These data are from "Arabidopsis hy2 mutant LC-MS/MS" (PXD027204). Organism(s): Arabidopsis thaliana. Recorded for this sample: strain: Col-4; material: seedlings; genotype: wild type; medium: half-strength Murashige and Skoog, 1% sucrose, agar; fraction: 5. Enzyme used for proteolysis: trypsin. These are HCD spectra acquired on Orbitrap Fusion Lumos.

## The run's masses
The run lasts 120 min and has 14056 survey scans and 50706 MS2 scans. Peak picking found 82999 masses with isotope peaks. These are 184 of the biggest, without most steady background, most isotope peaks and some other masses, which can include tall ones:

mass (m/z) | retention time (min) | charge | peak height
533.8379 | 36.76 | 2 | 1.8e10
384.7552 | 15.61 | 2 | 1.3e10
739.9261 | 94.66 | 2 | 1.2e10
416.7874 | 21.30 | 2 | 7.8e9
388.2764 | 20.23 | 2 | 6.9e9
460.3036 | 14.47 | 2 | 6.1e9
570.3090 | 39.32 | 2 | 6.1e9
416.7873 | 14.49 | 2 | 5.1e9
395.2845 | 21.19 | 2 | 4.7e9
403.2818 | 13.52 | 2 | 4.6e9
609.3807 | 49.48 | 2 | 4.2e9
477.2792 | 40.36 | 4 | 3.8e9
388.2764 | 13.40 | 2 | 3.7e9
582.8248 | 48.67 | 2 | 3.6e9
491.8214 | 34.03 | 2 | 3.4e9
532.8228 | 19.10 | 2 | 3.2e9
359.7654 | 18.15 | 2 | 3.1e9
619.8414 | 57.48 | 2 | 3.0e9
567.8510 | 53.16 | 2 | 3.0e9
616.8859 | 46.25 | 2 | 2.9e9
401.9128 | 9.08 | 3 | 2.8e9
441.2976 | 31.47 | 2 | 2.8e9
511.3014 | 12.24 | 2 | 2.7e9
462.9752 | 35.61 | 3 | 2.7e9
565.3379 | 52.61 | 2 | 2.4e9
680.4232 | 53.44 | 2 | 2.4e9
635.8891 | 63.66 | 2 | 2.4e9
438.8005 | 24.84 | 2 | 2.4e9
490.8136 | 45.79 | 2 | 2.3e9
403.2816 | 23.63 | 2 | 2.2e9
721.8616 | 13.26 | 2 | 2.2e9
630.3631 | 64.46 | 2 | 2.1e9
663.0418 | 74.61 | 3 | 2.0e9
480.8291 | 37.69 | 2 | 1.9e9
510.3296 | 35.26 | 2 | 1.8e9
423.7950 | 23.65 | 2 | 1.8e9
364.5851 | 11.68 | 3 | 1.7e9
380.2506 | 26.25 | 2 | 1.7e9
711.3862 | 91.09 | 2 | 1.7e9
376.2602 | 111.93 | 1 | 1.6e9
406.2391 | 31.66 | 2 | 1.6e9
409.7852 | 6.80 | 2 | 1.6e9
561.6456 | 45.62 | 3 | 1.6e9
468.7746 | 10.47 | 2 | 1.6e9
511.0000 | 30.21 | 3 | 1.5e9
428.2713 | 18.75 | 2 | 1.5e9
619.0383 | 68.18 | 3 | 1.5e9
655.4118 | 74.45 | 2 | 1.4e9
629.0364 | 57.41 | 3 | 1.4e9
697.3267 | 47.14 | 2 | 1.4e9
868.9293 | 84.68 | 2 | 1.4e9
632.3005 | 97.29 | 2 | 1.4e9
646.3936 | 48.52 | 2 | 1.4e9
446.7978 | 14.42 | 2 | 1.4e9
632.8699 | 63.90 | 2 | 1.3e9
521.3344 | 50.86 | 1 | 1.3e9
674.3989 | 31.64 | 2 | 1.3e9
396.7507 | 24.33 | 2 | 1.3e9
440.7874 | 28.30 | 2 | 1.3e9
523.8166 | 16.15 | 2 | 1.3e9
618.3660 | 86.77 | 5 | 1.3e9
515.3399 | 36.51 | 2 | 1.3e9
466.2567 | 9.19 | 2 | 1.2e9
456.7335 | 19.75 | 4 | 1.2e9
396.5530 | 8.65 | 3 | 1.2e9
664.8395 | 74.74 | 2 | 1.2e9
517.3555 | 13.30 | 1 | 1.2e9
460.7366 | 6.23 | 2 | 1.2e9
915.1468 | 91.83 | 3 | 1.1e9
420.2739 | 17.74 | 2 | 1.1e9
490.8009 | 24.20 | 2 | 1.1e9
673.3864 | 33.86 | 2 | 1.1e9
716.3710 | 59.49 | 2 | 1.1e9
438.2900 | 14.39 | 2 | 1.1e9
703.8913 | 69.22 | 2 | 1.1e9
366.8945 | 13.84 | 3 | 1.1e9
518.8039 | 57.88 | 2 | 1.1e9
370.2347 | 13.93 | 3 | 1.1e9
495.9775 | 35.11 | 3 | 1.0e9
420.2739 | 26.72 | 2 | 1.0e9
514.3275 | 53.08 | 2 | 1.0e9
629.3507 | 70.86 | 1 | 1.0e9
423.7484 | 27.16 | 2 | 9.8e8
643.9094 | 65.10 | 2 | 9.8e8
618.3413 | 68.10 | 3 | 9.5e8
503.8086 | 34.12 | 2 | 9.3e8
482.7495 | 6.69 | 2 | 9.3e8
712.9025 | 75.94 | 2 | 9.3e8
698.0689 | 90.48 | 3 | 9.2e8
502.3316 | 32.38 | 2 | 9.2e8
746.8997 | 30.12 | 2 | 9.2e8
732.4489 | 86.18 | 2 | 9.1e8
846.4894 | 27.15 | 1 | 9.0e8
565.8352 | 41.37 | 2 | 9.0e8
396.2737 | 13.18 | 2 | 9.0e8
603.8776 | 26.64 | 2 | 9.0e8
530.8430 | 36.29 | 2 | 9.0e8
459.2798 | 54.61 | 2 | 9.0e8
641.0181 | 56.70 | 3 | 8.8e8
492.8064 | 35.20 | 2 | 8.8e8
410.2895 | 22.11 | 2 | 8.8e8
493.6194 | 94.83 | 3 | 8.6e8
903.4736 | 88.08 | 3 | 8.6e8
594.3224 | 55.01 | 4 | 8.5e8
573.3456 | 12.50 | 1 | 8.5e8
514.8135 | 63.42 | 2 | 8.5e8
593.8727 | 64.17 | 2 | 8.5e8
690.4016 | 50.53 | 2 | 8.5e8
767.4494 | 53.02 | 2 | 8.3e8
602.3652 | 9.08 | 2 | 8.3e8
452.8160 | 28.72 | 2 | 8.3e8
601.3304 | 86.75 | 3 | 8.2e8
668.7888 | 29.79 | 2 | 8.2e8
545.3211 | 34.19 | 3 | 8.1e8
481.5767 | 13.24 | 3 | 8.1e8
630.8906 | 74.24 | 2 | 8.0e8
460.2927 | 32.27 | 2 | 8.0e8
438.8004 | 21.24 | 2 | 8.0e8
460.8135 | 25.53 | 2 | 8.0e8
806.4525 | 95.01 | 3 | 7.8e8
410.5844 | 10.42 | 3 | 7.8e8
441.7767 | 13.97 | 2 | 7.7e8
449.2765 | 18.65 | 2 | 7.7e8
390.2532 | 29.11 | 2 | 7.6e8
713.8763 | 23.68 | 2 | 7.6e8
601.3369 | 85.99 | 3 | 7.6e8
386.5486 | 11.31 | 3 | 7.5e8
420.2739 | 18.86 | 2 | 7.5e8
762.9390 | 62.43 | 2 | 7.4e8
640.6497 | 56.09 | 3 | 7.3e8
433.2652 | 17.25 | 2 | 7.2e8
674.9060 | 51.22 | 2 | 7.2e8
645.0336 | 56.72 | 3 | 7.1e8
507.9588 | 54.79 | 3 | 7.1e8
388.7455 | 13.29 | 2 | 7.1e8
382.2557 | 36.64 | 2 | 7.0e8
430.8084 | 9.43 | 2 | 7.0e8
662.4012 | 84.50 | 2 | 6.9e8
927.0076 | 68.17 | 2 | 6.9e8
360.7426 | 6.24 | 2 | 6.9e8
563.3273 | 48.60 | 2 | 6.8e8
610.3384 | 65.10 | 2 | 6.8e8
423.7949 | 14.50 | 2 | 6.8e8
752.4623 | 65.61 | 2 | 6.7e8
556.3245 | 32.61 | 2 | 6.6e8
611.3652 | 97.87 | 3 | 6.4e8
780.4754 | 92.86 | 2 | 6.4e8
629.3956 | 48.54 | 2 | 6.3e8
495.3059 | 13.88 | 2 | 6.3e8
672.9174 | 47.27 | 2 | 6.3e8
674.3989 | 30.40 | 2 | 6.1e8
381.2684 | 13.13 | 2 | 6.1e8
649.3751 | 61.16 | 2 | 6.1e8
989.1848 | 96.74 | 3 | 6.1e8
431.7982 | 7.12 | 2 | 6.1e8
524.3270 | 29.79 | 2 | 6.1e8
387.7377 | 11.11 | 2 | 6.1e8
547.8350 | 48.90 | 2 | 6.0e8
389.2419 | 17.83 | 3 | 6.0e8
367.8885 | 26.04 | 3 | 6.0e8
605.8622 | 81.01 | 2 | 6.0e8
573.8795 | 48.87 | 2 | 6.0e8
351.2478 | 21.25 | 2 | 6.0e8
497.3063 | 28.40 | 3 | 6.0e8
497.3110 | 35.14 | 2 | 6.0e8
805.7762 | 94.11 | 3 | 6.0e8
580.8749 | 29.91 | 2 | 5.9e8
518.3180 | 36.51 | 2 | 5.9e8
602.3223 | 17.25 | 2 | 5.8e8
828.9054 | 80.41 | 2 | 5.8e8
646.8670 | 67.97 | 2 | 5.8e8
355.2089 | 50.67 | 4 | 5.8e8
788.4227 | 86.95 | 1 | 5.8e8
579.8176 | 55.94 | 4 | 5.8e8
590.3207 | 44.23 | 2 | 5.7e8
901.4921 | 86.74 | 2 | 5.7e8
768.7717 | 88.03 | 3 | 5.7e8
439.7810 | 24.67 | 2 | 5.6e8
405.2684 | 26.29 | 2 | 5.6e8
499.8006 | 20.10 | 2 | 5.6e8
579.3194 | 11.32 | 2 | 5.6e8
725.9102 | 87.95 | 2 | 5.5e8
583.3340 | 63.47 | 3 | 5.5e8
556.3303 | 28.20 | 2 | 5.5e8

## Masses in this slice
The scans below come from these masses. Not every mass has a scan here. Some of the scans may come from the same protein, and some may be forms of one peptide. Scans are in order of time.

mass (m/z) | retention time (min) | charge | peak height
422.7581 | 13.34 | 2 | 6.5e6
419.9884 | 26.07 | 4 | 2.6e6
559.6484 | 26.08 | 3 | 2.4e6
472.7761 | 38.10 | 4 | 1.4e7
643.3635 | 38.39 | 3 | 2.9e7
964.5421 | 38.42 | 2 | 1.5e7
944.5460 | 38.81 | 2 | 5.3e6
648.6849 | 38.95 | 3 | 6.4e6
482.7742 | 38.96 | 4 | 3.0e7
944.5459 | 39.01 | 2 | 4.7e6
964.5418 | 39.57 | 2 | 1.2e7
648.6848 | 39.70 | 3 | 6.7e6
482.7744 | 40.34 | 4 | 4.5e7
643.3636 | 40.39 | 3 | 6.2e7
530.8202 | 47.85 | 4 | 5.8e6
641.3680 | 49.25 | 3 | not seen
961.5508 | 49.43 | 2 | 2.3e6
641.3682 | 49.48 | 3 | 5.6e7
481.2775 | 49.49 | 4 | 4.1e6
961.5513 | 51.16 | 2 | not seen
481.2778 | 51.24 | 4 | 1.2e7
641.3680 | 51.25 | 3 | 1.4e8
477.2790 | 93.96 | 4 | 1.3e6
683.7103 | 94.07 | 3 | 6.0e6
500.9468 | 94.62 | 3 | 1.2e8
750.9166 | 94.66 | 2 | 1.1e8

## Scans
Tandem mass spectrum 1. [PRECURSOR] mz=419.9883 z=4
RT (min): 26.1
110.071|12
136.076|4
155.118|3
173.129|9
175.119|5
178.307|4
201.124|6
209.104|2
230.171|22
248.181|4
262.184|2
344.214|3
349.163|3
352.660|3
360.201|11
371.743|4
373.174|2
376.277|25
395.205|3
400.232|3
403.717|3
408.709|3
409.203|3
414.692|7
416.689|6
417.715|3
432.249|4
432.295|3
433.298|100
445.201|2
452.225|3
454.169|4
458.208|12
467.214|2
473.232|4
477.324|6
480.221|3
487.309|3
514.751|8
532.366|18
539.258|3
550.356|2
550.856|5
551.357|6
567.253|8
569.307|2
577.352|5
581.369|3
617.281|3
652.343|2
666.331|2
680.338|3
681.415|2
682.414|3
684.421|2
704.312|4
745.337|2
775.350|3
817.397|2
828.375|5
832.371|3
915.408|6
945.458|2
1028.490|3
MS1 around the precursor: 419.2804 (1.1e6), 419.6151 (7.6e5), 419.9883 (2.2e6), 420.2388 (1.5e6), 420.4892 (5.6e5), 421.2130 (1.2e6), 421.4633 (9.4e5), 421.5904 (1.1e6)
Annotated peaks:
- 376.28: y1 +K[TMT6plex]
- 433.30: y2 +G
- 532.37: y3 +V
- 201.12: b2 +LS
- 567.25: b6
- 680.34: b7 +I
- 817.40: b8 +H
- 409.20: b8^2
- 945.46: b10 +AG
- 473.23: b10^2
- 1028.49: b11-18
- 514.75: b11-18^2
- 173.13: a2
- 539.26: a6
- 652.34: a7
- 209.10: int. HA
- 110.07: imm(H)
- 230.17: intact tag
Proposed peptide: LSGGDHIHAGTVVGK[TMT6plex], probability 99%

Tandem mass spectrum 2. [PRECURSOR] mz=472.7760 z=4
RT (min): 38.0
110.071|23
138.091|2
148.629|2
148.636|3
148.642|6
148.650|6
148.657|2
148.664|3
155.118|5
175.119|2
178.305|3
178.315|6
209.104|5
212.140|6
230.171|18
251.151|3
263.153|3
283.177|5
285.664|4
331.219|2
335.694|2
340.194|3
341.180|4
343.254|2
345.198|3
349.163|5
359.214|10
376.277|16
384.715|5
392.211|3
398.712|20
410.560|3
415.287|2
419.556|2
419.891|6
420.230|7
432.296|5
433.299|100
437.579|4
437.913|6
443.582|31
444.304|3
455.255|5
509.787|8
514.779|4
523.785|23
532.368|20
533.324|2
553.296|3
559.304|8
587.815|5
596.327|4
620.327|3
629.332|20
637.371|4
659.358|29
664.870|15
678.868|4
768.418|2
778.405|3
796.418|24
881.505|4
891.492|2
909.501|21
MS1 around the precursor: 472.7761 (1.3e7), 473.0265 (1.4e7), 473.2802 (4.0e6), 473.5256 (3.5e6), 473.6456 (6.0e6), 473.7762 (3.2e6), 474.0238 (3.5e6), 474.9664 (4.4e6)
Compared with scan 1, this peptide measures about 211.15 Da heavier. Shared peaks include that scan's y1, y2 and y3.
Annotated peaks:
- 376.28: y1 +K[TMT6plex]
- 433.30: y2 +G
- 532.37: y3 +V
- 343.25: b1 +[TMT6plex]-L
- 659.36: b5
- 796.42: b6 +H
- 398.71: b6^2
- 909.50: b7 +I
- 455.26: b7^2
- 523.79: b8^2 +H
- 559.30: b9^2 +A
- 587.82: b10^2 +G
- 392.21: b10^3
- 629.33: b11^2 +T[Dehydrated]
- 419.89: b11^3
- 678.87: b12^2 +V
- 415.29: y2-18
- 778.41: b6-18
- 891.49: b7-18
- 514.78: b8-18^2
- 620.33: b11-18^2
- 768.42: a6
- 881.51: a7
- 209.10: int. HA
- 251.15: int. HI
- 349.16: int. HAGT[Dehydrated]
- 110.07: imm(H)
- 230.17: intact tag
- 420.23: b11^3 isotope
Proposed peptide: [TMT6plex]-LSGGDHIHAGT[Dehydrated]VVGK[TMT6plex], probability 90%

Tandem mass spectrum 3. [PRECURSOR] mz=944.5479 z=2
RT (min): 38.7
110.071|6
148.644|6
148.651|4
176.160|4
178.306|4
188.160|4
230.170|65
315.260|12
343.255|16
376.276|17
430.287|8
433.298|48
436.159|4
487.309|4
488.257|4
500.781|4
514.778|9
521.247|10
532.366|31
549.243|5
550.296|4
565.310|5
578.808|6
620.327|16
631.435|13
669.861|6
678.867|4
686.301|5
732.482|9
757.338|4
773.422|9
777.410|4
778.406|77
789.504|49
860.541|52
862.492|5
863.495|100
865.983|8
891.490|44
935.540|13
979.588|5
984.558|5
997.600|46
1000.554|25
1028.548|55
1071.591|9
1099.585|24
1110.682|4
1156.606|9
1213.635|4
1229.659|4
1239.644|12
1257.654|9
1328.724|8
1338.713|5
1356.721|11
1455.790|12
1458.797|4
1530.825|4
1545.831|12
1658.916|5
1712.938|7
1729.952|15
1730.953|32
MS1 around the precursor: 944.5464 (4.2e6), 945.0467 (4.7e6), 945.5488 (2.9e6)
Same neutral mass as scan 2, at another charge. A modification may sit on another residue here, which would move the fragments between the two sites. The peaks in common include scan 2's b1, b12^2, y1, y2 and y3.
Annotated peaks:
- 376.28: y1 +K[TMT6plex]
- 433.30: y2 +G
- 532.37: y3 +V
- 631.44: y4 +V
- 732.48: y5 +T
- 789.50: y6 +G
- 860.54: y7 +A
- 997.60: y8 +H
- 1110.68: y9 +I
- 1458.80: y13
- 1545.83: y14 +S
- 773.42: y14^2
- 343.26: b1 +[TMT6plex]-L
- 430.29: b2 +S
- 487.31: b3 +G
- 778.41: b6 +GD[Dehydrated]H
- 891.49: b7 +I
- 1028.55: b8 +H
- 514.78: b8^2
- 1099.59: b9 +A
- 550.30: b9^2
- 1156.61: b10 +G
- 578.81: b10^2
- 1257.65: b11 +T
- 1356.72: b12 +V
- 678.87: b12^2
- 1455.79: b13 +V
- 979.59: y8-18
- 1239.64: b11-18
- 620.33: b11-18^2
- 1338.71: b12-18
- 669.86: b12-18^2
- 315.26: a1
- 863.50: a7
- 1000.55: a8
- 1071.59: a9
- 1229.66: a11
- 1328.72: a12
- 935.54: p-18^2
- 110.07: imm(H)
- 230.17: intact tag
Proposed peptide: [TMT6plex]-LSGGD[Dehydrated]HIHAGTVVGK[TMT6plex], probability 85%

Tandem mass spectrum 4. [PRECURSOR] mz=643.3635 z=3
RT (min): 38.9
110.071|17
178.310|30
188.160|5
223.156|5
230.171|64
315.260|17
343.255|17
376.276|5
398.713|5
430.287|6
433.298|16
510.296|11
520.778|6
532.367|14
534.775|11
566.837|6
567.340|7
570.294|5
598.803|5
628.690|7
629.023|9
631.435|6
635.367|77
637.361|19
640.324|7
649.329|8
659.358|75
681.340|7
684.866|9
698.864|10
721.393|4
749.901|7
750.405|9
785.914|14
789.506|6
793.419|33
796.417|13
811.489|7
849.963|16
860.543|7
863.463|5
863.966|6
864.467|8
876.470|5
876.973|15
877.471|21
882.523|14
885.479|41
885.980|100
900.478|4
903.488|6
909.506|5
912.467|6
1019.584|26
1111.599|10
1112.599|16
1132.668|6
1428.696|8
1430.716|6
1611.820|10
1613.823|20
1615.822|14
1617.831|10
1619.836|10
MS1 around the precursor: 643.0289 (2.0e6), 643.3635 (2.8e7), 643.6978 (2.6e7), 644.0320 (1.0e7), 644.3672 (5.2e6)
Annotated peaks: no assignments
Proposed peptide: unassigned

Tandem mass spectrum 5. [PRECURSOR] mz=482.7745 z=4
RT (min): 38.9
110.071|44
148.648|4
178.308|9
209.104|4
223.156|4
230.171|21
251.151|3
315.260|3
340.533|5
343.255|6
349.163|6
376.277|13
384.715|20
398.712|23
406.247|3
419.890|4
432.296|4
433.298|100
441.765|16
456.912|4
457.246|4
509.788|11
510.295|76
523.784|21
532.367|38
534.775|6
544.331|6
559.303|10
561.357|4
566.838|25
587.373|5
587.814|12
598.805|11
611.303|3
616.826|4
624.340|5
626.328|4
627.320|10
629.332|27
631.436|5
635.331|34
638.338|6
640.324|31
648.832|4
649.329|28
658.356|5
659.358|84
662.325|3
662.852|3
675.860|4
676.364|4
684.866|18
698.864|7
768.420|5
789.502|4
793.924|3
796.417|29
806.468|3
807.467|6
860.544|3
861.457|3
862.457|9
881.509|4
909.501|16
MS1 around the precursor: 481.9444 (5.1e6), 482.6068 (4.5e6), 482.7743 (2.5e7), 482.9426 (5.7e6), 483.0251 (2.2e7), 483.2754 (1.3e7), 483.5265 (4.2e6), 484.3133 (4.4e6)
Annotated peaks: no assignments
Proposed peptide: no reliable match

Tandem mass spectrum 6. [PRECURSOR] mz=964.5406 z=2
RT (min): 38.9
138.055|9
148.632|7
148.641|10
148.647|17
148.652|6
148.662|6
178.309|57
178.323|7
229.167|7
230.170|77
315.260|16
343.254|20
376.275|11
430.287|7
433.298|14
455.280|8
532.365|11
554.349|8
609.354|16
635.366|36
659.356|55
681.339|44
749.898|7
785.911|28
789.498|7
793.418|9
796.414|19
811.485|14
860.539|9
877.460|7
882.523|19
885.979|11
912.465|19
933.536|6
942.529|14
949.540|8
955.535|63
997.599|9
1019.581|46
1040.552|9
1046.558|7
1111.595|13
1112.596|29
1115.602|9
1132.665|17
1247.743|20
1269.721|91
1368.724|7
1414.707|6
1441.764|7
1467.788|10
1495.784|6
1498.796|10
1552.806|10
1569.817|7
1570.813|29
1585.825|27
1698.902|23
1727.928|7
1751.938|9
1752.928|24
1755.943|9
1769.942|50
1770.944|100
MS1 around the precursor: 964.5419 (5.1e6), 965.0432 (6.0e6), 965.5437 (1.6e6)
Annotated peaks: no assignments
Proposed peptide: unidentified

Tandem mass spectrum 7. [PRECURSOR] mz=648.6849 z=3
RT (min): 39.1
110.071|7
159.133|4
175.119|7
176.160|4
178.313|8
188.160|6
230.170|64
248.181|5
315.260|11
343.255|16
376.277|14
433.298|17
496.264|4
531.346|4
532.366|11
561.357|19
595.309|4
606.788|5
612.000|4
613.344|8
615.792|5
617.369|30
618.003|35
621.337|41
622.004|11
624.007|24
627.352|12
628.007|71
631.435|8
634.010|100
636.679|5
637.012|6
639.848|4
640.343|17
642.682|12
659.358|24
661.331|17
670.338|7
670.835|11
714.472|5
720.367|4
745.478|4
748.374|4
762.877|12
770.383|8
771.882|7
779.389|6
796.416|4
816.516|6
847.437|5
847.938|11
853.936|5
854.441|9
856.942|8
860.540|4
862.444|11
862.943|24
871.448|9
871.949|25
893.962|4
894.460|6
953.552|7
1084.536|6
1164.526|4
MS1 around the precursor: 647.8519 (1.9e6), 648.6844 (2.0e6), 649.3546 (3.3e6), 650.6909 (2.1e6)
Annotated peaks: no assignments
Proposed peptide: unidentified

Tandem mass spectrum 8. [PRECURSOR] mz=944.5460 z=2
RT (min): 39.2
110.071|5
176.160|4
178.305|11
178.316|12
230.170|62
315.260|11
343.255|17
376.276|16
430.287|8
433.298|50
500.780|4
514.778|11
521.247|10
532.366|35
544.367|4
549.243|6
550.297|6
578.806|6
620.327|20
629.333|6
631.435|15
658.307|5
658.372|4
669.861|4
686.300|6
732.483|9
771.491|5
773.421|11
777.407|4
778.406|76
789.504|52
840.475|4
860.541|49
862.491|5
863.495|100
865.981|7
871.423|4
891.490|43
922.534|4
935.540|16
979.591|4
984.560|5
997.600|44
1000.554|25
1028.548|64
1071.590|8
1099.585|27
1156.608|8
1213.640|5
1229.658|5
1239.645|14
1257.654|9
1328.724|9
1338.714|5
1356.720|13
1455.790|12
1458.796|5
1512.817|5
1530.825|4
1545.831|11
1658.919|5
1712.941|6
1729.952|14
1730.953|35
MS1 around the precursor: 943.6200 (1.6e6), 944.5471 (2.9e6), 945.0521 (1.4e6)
Same neutral mass as scan 2, at another charge. A modification may sit on another residue here, which would move the fragments between the two sites. Shared peaks include scan 2's b1, b11^2, y1, y2 and y3.
Annotated peaks:
- 376.28: y1 +K[TMT6plex]
- 433.30: y2 +G
- 532.37: y3 +V
- 631.44: y4 +V
- 732.48: y5 +T
- 789.50: y6 +G
- 860.54: y7 +A
- 997.60: y8 +H
- 1458.80: y13
- 1545.83: y14 +S
- 773.42: y14^2
- 343.26: b1 +[TMT6plex]-L
- 430.29: b2 +S
- 778.41: b6
- 891.49: b7 +I
- 1028.55: b8 +H
- 514.78: b8^2
- 1099.59: b9 +A
- 550.30: b9^2
- 1156.61: b10 +G
- 578.81: b10^2
- 1257.65: b11 +T
- 629.33: b11^2
- 1356.72: b12 +V
- 1455.79: b13 +V
- 1512.82: b14 +G
- 771.49: y6-18
- 979.59: y8-18
- 1239.65: b11-18
- 620.33: b11-18^2
- 1338.71: b12-18
- 669.86: b12-18^2
- 315.26: a1
- 863.50: a7
- 1000.55: a8
- 1071.59: a9
- 1229.66: a11
- 1328.72: a12
- 935.54: p-18^2
- 110.07: imm(H)
- 230.17: intact tag
Proposed peptide: [TMT6plex]-LSGGD[Dehydrated]HIHAGTVVGK[TMT6plex], probability 85%

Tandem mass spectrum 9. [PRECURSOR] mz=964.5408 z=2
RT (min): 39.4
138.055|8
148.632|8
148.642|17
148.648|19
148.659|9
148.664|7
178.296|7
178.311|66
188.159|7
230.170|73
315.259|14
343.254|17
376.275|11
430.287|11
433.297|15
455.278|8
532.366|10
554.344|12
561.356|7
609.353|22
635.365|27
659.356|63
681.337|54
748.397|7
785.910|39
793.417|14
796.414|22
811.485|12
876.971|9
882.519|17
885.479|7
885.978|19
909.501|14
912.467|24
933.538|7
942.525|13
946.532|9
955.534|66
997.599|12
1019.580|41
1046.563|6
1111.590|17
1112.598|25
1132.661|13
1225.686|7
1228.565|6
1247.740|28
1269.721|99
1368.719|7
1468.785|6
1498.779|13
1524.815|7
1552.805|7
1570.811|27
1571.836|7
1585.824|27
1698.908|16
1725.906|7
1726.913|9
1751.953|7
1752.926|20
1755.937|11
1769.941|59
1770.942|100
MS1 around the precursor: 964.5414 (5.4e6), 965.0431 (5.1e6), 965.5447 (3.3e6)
Annotated peaks: no assignments
Proposed peptide: unknown

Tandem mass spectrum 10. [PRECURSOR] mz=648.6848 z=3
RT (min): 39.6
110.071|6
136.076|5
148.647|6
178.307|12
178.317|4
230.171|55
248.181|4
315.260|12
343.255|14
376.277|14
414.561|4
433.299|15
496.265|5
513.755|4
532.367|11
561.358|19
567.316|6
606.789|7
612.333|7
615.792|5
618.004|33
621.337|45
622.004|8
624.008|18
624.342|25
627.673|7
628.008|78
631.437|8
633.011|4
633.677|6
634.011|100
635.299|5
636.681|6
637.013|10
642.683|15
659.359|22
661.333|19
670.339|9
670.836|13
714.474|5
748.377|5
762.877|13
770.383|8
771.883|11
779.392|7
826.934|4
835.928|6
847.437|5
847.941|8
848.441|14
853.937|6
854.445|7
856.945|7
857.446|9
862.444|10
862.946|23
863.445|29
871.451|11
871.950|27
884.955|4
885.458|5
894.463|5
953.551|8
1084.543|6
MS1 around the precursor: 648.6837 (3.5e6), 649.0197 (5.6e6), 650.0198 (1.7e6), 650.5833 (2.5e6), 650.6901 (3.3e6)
Annotated peaks:
- 376.28: y1 +K[TMT6plex]
- 433.30: y2 +G
- 532.37: y3 +V
- 631.44: y4 +V
- 343.26: b1 +[TMT6plex]-L
- 606.79: b10^2
- 714.47: y5-18
- 315.26: a1
- 642.68: p-18^3
- 110.07: imm(H)
- 230.17: intact tag
Proposed peptide: [TMT6plex]-LSGGDHIHAGTVVGK[TMT6plex] and a calcium ion in place of two protons (+37.947 Da), position not fixed by the fragments, probability 40%

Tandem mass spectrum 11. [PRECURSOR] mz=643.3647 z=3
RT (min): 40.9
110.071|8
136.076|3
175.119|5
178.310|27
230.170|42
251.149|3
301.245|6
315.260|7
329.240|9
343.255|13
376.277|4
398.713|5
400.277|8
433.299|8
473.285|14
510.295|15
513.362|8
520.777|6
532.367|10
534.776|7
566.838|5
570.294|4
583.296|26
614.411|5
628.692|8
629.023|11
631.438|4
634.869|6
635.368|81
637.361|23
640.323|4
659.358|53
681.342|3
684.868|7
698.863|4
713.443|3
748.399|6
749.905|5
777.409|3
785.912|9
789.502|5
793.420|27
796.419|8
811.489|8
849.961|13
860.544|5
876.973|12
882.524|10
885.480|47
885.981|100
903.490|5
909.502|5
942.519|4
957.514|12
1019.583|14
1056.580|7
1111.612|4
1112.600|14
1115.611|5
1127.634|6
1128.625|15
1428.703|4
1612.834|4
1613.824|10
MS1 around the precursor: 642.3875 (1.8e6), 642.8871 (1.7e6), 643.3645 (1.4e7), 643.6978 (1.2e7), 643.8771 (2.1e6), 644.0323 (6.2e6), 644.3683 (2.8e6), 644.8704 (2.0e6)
Annotated peaks: no assignments
Proposed peptide: unassigned

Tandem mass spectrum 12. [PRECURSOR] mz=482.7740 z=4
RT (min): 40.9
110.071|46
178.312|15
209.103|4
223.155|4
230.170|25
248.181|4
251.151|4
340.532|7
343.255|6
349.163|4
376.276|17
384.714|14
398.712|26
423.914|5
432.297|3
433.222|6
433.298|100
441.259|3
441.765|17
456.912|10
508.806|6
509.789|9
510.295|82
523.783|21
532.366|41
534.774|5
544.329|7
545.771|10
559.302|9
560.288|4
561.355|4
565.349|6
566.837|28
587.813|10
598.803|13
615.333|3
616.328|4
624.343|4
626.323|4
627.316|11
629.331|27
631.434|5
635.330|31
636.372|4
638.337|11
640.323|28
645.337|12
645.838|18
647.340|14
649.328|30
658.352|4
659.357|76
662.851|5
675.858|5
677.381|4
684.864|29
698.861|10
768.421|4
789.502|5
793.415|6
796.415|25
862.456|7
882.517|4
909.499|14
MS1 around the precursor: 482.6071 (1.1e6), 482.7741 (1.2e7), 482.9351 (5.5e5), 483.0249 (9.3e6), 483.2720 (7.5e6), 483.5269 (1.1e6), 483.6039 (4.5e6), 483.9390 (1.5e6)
Annotated peaks: no assignments
Proposed peptide: unassigned

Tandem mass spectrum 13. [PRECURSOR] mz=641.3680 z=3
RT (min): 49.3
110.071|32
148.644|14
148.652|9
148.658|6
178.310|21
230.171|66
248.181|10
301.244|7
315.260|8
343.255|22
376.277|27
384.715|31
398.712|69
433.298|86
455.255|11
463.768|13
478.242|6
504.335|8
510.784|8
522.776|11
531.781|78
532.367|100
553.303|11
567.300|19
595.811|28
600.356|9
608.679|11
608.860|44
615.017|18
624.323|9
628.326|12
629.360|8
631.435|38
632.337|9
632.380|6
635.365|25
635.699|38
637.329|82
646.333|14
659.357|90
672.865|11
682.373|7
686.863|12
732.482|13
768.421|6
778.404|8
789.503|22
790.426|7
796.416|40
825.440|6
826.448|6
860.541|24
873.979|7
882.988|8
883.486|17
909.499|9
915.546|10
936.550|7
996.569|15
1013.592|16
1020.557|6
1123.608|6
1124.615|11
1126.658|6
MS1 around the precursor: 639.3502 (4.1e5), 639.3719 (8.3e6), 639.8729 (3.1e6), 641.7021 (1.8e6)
Against scan 1, the neutral mass is about 245.16 Da heavier. Recurring here: that scan's y1, y2 and y3. Moved by the same mass, divided by the ion's charge: that scan's b8^2 to 531.78, b10^2 to 595.81.
Annotated peaks:
- 376.28: y1 +K[TMT6plex]
- 433.30: y2 +G
- 532.37: y3 +V
- 631.44: y4 +V
- 732.48: y5 +T
- 789.50: y6 +G
- 860.54: y7 +A
- 1013.59: y8 +H[Oxidation]
- 790.43: y14^2
- 343.26: b1 +[TMT6plex]-L
- 659.36: b5
- 796.42: b6 +H
- 398.71: b6^2
- 909.50: b7 +I
- 455.26: b7^2
- 531.78: b8^2 +H[Oxidation]
- 567.30: b9^2 +A
- 595.81: b10^2 +G
- 646.33: b11^2 +T
- 996.57: y8-17
- 778.40: b6-18
- 522.78: b8-18^2
- 637.33: b11-18^2
- 686.86: b12-18^2
- 315.26: a1
- 768.42: a6
- 635.37: p-18^3
- 635.70: p-17^3
- 110.07: imm(H)
- 230.17: intact tag
Proposed peptide: [TMT6plex]-LSGGDHIH[Oxidation]AGTVVGK[TMT6plex], probability 90%

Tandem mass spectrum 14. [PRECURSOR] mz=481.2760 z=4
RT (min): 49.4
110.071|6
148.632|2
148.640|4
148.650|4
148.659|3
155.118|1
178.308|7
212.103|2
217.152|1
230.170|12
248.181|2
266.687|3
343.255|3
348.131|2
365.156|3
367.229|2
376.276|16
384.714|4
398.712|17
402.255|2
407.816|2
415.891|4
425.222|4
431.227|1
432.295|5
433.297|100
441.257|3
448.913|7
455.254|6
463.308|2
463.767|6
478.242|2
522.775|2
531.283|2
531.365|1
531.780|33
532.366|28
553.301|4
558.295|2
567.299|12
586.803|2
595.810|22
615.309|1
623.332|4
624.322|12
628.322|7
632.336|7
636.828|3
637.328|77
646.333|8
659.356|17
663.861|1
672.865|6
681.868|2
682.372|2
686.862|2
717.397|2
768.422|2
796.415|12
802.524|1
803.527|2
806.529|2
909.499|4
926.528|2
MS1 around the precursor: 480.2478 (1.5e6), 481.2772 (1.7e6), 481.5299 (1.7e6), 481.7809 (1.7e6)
The same neutral mass as scan 13, in a different charge state and at about the same time. Recurring here: that scan's b7^2, b8^2, b9^2, b10^2, b11^2, y1, y2 and y3.
Annotated peaks:
- 376.28: y1 +K[TMT6plex]
- 433.30: y2 +G
- 217.15: y2^2
- 532.37: y3 +V
- 266.69: y3^2
- 343.26: b1 +[TMT6plex]-L
- 659.36: b5
- 796.42: b6 +H
- 398.71: b6^2
- 909.50: b7 +I
- 455.25: b7^2
- 531.78: b8^2 +H[Oxidation]
- 567.30: b9^2 +A
- 595.81: b10^2 +G
- 646.33: b11^2 +T
- 431.23: b11^3
- 522.78: b8-18^2
- 558.30: b9-18^2
- 586.80: b10-18^2
- 637.33: b11-18^2
- 686.86: b12-18^2
- 768.42: a6
- 110.07: imm(H)
- 230.17: intact tag
Proposed peptide: [TMT6plex]-LSGGDHIH[Oxidation]AGTVVGK[TMT6plex], probability 90%

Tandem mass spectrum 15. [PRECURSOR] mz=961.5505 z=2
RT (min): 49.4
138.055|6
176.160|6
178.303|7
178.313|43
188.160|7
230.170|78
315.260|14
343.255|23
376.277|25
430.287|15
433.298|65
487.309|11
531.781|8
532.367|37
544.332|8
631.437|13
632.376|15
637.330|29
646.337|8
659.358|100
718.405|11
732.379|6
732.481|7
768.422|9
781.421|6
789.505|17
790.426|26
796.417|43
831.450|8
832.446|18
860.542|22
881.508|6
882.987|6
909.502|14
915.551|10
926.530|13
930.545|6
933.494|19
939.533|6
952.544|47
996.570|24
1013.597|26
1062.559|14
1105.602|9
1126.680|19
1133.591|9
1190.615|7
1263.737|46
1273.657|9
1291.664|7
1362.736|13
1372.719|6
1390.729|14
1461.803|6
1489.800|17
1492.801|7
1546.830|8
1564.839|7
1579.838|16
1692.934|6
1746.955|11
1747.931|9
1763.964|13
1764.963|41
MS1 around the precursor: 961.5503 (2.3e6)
The same neutral mass as scan 13, at another charge and at about the same time. Recurring here: scan 13's y2, y3, y4, y5, y6, y7, y8 and y14^2.
Annotated peaks:
- 376.28: y1 +K[TMT6plex]
- 433.30: y2 +G
- 532.37: y3 +V
- 631.44: y4 +V
- 732.48: y5 +T
- 789.51: y6 +G
- 860.54: y7 +A
- 1013.60: y8 +H[Oxidation]
- 1126.68: y9 +I
- 1263.74: y10 +H
- 632.38: y10^2
- 718.41: y12^2 +GD
- 1492.80: y13 +G
- 1579.84: y14 +S
- 790.43: y14^2
- 343.26: b1 +[TMT6plex]-L
- 430.29: b2 +S
- 487.31: b3 +G
- 544.33: b4 +G
- 659.36: b5 +D
- 796.42: b6 +H
- 909.50: b7 +I
- 1062.56: b8 +H[Oxidation]
- 531.78: b8^2
- 1133.59: b9 +A
- 1190.62: b10 +G
- 1291.66: b11 +T
- 646.34: b11^2
- 1390.73: b12 +V
- 1489.80: b13 +V
- 1546.83: b14 +G
- 996.57: y8-17
- 781.42: y14-18^2
- 1273.66: b11-18
- 637.33: b11-18^2
- 1372.72: b12-18
- 315.26: a1
- 768.42: a6
- 881.51: a7
- 1105.60: a9
- 1362.74: a12
- 1461.80: a13
- 952.54: p-18^2
- 230.17: intact tag
Proposed peptide: [TMT6plex]-LSGGDHIH[Oxidation]AGTVVGK[TMT6plex], probability 90%

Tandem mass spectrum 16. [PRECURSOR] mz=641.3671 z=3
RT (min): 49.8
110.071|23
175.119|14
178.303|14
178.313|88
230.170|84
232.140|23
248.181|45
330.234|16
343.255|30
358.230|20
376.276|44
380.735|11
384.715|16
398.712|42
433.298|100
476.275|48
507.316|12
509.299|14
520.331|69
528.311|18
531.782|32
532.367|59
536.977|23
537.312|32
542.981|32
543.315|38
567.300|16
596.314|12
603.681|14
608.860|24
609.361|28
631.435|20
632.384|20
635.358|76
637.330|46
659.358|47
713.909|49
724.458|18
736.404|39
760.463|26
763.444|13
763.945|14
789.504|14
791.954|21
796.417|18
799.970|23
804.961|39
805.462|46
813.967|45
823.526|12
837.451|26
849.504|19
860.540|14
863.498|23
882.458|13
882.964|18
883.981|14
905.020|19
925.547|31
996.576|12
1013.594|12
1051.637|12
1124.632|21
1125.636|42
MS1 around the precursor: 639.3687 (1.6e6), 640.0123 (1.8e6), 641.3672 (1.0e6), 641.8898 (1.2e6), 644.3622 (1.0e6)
Same precursor as scan 13. Shared peaks include scan 13's b9^2, y1, y2, y3, y4, y6, y7 and y8.
Annotated peaks:
- 376.28: y1 +K[TMT6plex]
- 433.30: y2 +G
- 532.37: y3 +V
- 631.44: y4 +V
- 789.50: y6 +GT
- 860.54: y7 +A
- 1013.59: y8 +H[Oxidation]
- 343.26: b1 +[TMT6plex]-L
- 659.36: b5
- 796.42: b6 +H
- 398.71: b6^2
- 531.78: b8^2 +IH[Oxidation]
- 567.30: b9^2 +A
- 358.23: y5-17^2
- 996.58: y8-17
- 637.33: b11-18^2
- 736.40: b13-18^2
- 110.07: imm(H)
- 230.17: intact tag
Proposed peptide: [TMT6plex]-LSGGDHIH[Oxidation]AGTVVGK[TMT6plex], probability 90%

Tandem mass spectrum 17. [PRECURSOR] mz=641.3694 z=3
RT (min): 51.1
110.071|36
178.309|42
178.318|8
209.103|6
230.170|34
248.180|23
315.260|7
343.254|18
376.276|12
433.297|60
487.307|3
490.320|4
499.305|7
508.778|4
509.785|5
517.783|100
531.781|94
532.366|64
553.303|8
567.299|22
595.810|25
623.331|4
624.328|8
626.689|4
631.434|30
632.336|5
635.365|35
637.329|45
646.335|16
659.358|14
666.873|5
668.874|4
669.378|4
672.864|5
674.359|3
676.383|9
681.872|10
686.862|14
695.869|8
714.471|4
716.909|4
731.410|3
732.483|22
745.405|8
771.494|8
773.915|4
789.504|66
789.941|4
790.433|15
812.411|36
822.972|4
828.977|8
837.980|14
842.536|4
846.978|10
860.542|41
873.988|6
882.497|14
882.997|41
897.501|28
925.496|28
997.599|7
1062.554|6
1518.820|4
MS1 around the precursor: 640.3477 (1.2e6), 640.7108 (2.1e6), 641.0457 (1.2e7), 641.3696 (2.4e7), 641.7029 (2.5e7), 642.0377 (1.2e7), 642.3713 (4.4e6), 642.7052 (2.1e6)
Same neutral mass as scan 15, at another charge, but 2 min later. A modification may sit on another residue here, which would move the fragments between the two sites. The peaks in common include that scan's b11^2, y1, y2, y3, y4, y5, y6 and y7.
Annotated peaks:
- 376.28: y1 +K[TMT6plex]
- 433.30: y2 +G
- 532.37: y3 +V
- 631.43: y4 +V
- 732.48: y5 +T
- 789.50: y6 +G
- 860.54: y7 +A
- 997.60: y8 +H
- 499.31: y8^2
- 343.25: b1 +[TMT6plex]-L
- 487.31: b3 +SG
- 659.36: b5 +GD
- 812.41: b6 +H[Oxidation]
- 925.50: b7 +I
- 1062.55: b8 +H
- 531.78: b8^2
- 567.30: b9^2 +A
- 595.81: b10^2 +G
- 646.34: b11^2 +T
- 695.87: b12^2 +V
- 745.41: b13^2 +V
- 773.92: b14^2 +G
- 714.47: y5-18
- 771.49: y6-18
- 842.54: y7-18
- 637.33: b11-18^2
- 686.86: b12-18^2
- 315.26: a1
- 897.50: a7
- 635.37: p-18^3
- 209.10: int. HA
- 110.07: imm(H)
- 230.17: intact tag
Proposed peptide: [TMT6plex]-LSGGDH[Oxidation]IHAGTVVGK[TMT6plex], probability 90%

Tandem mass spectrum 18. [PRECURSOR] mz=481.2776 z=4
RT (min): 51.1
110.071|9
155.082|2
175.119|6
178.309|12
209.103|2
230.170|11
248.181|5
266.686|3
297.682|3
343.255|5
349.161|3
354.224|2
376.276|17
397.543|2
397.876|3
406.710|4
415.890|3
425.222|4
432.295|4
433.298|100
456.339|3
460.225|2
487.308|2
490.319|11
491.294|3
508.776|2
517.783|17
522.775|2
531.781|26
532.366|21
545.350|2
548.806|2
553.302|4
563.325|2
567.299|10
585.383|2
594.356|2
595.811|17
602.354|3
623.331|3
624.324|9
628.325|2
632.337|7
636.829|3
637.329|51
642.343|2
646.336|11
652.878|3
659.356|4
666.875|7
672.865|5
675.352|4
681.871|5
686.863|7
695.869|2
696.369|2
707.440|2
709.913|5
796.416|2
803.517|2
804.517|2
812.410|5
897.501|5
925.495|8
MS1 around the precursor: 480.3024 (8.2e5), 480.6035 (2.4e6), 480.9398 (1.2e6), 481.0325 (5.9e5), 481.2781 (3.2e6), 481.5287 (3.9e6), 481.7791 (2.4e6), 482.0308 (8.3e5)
Same neutral mass as scan 13, at another charge, but 2 min later. A modification may sit on another residue here, which would move the fragments between the two sites. Recurring here: scan 13's b5, b8^2, b9^2, b10^2, b11^2, y1, y2 and y3.
Annotated peaks:
- 376.28: y1 +K[TMT6plex]
- 433.30: y2 +G
- 532.37: y3 +V
- 266.69: y3^2
- 343.26: b1 +[TMT6plex]-L
- 487.31: b3 +SG
- 659.36: b5 +GD
- 812.41: b6 +H[Oxidation]
- 406.71: b6^2
- 925.50: b7 +I
- 531.78: b8^2 +H
- 567.30: b9^2 +A
- 595.81: b10^2 +G
- 397.54: b10^3
- 646.34: b11^2 +T
- 695.87: b12^2 +V
- 522.78: b8-18^2
- 637.33: b11-18^2
- 686.86: b12-18^2
- 897.50: a7
- 209.10: int. HA
- 110.07: imm(H)
- 230.17: intact tag
- 397.88: b10^3 isotope
- 696.37: b12^2 isotope
Proposed peptide: [TMT6plex]-LSGGDH[Oxidation]IHAGTVVGK[TMT6plex], probability 70%

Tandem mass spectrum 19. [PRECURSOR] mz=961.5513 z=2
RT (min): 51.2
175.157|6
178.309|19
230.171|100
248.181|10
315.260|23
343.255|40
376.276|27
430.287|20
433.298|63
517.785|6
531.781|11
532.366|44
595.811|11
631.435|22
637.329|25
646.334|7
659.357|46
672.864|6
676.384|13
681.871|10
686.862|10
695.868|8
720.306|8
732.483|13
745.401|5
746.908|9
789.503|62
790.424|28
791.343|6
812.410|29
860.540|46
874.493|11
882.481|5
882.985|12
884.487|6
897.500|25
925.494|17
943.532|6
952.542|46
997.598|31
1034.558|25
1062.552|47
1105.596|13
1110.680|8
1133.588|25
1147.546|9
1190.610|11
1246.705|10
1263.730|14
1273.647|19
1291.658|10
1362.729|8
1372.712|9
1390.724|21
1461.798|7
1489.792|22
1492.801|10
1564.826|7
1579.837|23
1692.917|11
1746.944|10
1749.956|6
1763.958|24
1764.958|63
Same precursor as scan 15, but 2 min later. A modification may sit on another residue here, which would move the fragments between the two sites. The peaks in common include scan 15's y4, y5, y6, y7, y10, y13, y14 and y14^2.
Annotated peaks:
- 376.28: y1 +K[TMT6plex]
- 433.30: y2 +G
- 532.37: y3 +V
- 631.44: y4 +V
- 732.48: y5 +T
- 789.50: y6 +G
- 860.54: y7 +A
- 997.60: y8 +H
- 1110.68: y9 +I
- 1263.73: y10 +H[Oxidation]
- 1492.80: y13 +GGD
- 746.91: y13^2
- 1579.84: y14 +S
- 790.42: y14^2
- 343.26: b1 +[TMT6plex]-L
- 430.29: b2 +S
- 659.36: b5 +GGD
- 812.41: b6 +H[Oxidation]
- 925.49: b7 +I
- 1062.55: b8 +H
- 531.78: b8^2
- 1133.59: b9 +A
- 1190.61: b10 +G
- 595.81: b10^2
- 1291.66: b11 +T
- 646.33: b11^2
- 1390.72: b12 +V
- 695.87: b12^2
- 1489.79: b13 +V
- 745.40: b13^2
- 1246.71: y10-17
- 1273.65: b11-18
- 637.33: b11-18^2
- 1372.71: b12-18
- 686.86: b12-18^2
- 315.26: a1
- 897.50: a7
- 1034.56: a8
- 1105.60: a9
- 1362.73: a12
- 1461.80: a13
- 952.54: p-18^2
- 230.17: intact tag
Proposed peptide: [TMT6plex]-LSGGDH[Oxidation]IHAGTVVGK[TMT6plex], probability 90%

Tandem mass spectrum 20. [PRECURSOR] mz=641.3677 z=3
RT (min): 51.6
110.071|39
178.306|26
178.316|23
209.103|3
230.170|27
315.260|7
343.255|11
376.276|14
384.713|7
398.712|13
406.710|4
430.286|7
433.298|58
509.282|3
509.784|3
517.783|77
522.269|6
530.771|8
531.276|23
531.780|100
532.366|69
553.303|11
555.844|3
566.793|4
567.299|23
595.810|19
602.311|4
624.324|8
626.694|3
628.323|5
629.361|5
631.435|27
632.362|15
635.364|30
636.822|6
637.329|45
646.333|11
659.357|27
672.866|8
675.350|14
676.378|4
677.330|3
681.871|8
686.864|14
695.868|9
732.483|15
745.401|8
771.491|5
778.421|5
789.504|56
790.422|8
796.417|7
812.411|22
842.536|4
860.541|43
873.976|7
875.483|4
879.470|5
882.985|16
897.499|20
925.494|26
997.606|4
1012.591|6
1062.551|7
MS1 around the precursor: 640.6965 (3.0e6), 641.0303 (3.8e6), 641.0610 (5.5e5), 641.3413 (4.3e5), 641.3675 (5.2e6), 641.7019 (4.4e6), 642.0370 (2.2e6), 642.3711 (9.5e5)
The same precursor as scan 13, but 2 min later. A modification may sit on another residue here, which would move the fragments between the two sites. The peaks in common include that scan's y1, y2, y3, y4, y5, y6, y7 and y14^2.
Annotated peaks:
- 376.28: y1 +K[TMT6plex]
- 433.30: y2 +G
- 532.37: y3 +V
- 631.44: y4 +V
- 732.48: y5 +T
- 789.50: y6 +G
- 860.54: y7 +A
- 997.61: y8 +H
- 555.84: y9^2 +I
- 790.42: y14^2
- 343.26: b1 +[TMT6plex]-L
- 430.29: b2 +S
- 659.36: b5 +GGD
- 812.41: b6 +H[Oxidation]
- 406.71: b6^2
- 925.49: b7 +I
- 1062.55: b8 +H
- 531.78: b8^2
- 567.30: b9^2 +A
- 595.81: b10^2 +G
- 646.33: b11^2 +T
- 695.87: b12^2 +V
- 745.40: b13^2 +V
- 771.49: y6-18
- 842.54: y7-18
- 637.33: b11-18^2
- 686.86: b12-18^2
- 315.26: a1
- 897.50: a7
- 635.36: p-18^3
- 209.10: int. HA
- 110.07: imm(H)
- 230.17: intact tag
Proposed peptide: [TMT6plex]-LSGGDH[Oxidation]IHAGTVVGK[TMT6plex], probability 75%

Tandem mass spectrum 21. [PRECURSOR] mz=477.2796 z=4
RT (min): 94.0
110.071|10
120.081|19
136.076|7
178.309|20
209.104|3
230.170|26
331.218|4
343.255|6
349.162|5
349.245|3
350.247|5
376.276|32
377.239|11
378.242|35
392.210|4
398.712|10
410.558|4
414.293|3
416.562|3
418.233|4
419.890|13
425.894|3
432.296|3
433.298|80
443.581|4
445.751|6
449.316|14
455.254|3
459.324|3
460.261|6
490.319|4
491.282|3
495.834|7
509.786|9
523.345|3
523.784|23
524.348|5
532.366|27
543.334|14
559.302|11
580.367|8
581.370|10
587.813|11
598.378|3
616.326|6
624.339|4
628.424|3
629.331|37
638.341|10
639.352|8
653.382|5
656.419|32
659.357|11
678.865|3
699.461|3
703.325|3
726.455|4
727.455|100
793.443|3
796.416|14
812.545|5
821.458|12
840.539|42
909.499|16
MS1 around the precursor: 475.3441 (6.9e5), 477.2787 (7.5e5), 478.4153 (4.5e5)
Against scan 1, the neutral mass is about 229.17 Da heavier. Shared peaks include that scan's y1, y2 and y3. Shifted by that mass, divided by the ion's charge: scan 1's b6 to 796.42, b7 to 909.50, b8^2 to 523.78, b10^2 to 587.81.
Annotated peaks:
- 376.28: y1 +K[TMT6plex]
- 433.30: y2 +G
- 532.37: y3 +V
- 343.26: b1 +[TMT6plex]-L
- 659.36: b5
- 796.42: b6 +H
- 398.71: b6^2
- 909.50: b7 +I
- 455.25: b7^2
- 523.78: b8^2 +H
- 559.30: b9^2 +A
- 587.81: b10^2 +G
- 392.21: b10^3
- 638.34: b11^2 +T
- 425.89: b11^3
- 629.33: b11-18^2
- 678.87: b12-18^2
- 110.07: imm(H)
- 230.17: intact tag
Proposed peptide: [TMT6plex]-LSGGDHIHAGTVVGK[TMT6plex], probability 99%

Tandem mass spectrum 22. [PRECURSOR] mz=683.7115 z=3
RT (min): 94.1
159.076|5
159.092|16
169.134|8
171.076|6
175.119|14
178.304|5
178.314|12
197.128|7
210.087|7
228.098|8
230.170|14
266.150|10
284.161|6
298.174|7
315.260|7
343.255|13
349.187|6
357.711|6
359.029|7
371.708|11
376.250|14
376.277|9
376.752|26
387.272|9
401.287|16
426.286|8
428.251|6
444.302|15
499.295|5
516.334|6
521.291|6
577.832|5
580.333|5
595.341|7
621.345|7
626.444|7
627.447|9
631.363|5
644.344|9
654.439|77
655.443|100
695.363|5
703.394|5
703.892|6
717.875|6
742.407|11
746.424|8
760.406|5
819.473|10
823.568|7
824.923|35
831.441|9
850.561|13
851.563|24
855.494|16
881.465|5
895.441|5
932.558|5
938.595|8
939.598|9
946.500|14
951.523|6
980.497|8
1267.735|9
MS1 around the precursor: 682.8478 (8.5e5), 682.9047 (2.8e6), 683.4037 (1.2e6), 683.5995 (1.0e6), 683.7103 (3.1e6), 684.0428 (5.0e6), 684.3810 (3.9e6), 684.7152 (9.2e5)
Annotated peaks:
- 175.12: y1 +R
- 401.29: y3 +LL
- 819.47: y7
- 932.56: y8 +L
- 703.39: y12^2
- 343.26: b1 +[TMT6plex]-L
- 644.34: b4 +EGD
- 717.88: b11^2
- 824.92: b13^2 +VD
- 881.47: b14^2 +L
- 315.26: a1
- 444.30: a2
- 230.17: intact tag
- 703.89: y12^2 isotope
Proposed peptide: [TMT6plex]-LEGDRESTLGFVDLLR, probability 99%

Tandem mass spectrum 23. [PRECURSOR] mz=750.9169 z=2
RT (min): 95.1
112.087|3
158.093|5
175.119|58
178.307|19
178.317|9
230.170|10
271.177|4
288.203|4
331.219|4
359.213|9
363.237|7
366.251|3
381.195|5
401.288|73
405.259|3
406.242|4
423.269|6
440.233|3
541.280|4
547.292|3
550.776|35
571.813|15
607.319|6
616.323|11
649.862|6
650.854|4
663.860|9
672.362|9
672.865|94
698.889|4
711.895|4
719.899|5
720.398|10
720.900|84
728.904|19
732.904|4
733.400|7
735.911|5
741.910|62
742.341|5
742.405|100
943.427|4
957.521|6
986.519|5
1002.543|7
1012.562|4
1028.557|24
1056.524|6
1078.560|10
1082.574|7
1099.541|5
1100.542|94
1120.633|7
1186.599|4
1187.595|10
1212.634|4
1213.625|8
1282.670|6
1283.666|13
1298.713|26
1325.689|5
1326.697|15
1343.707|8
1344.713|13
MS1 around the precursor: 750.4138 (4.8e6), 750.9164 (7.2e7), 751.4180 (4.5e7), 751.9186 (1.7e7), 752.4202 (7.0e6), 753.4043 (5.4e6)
Annotated peaks:
- 175.12: y1 +R
- 288.20: y2 +L
- 401.29: y3 +L
- 571.81: y10^2
- 359.21: b1 +[TMT6plex]-E
- 547.29: b3 +ST
- 1100.54: b8
- 1213.63: b9 +L
- 158.09: y1-17
- 271.18: y2-17
- 331.22: a1
- 741.91: p-18^2
- 742.41: p-17^2
- 112.09: imm(R-17)
- 230.17: intact tag
Proposed peptide: [TMT6plex]-ESTLGFVDLLR, carrying a sodium ion in place of a proton (+21.982 Da) at an undetermined site, probability 90%

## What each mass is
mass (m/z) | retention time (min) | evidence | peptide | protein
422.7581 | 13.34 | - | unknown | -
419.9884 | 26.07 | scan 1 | LSGGDHIHAGTVVGK[TMT6plex] | rbcL
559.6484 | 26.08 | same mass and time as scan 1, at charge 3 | LSGGDHIHAGTVVGK[TMT6plex] | rbcL
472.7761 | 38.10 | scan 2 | [TMT6plex]-LSGGDHIHAGT[Dehydrated]VVGK[TMT6plex] | rbcL
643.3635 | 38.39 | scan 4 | unknown | -
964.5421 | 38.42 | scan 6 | unknown | -
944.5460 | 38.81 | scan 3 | [TMT6plex]-LSGGD[Dehydrated]HIHAGTVVGK[TMT6plex] | rbcL
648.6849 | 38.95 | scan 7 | unknown | -
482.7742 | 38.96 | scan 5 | unknown | -
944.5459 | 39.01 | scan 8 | [TMT6plex]-LSGGD[Dehydrated]HIHAGTVVGK[TMT6plex] | rbcL
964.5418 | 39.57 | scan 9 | unknown | -
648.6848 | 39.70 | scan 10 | [TMT6plex]-LSGGDHIHAGTVVGK[TMT6plex] with a calcium ion in place of two protons (+37.947 Da); the site is not settled (only a guess) | rbcL, if the peptide is right
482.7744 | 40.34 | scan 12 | unknown | -
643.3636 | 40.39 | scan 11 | unknown | -
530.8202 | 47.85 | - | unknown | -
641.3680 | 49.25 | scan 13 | [TMT6plex]-LSGGDHIH[Oxidation]AGTVVGK[TMT6plex] | rbcL
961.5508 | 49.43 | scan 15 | [TMT6plex]-LSGGDHIH[Oxidation]AGTVVGK[TMT6plex] | rbcL
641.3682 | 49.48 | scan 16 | [TMT6plex]-LSGGDHIH[Oxidation]AGTVVGK[TMT6plex] | rbcL
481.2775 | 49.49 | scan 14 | [TMT6plex]-LSGGDHIH[Oxidation]AGTVVGK[TMT6plex] | rbcL
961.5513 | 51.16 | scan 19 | [TMT6plex]-LSGGDH[Oxidation]IHAGTVVGK[TMT6plex] | rbcL
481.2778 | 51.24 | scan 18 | [TMT6plex]-LSGGDH[Oxidation]IHAGTVVGK[TMT6plex] (uncertain) | rbcL, if the peptide is right
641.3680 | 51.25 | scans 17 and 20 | [TMT6plex]-LSGGDH[Oxidation]IHAGTVVGK[TMT6plex] | rbcL
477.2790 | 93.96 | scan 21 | [TMT6plex]-LSGGDHIHAGTVVGK[TMT6plex] | rbcL
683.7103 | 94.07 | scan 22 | [TMT6plex]-LEGDRESTLGFVDLLR | rbcL
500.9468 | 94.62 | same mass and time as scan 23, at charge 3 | [TMT6plex]-ESTLGFVDLLR, carrying a sodium ion in place of a proton (+21.982 Da) at an undetermined site | rbcL
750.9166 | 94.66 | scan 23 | [TMT6plex]-ESTLGFVDLLR with a sodium ion in place of a proton (+21.982 Da); the site is not settled | rbcL

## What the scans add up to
- Scans 1, 2, 3, 8, 13, 14, 15, 16, 17, 19, 21, 22 and 23: 3 peptides of Ribulose bisphosphate carboxylase large chain (rbcL, O03042). These scans cover residues 320-350 of its 479 residues. Scans 10, 18 and 20 may belong here too.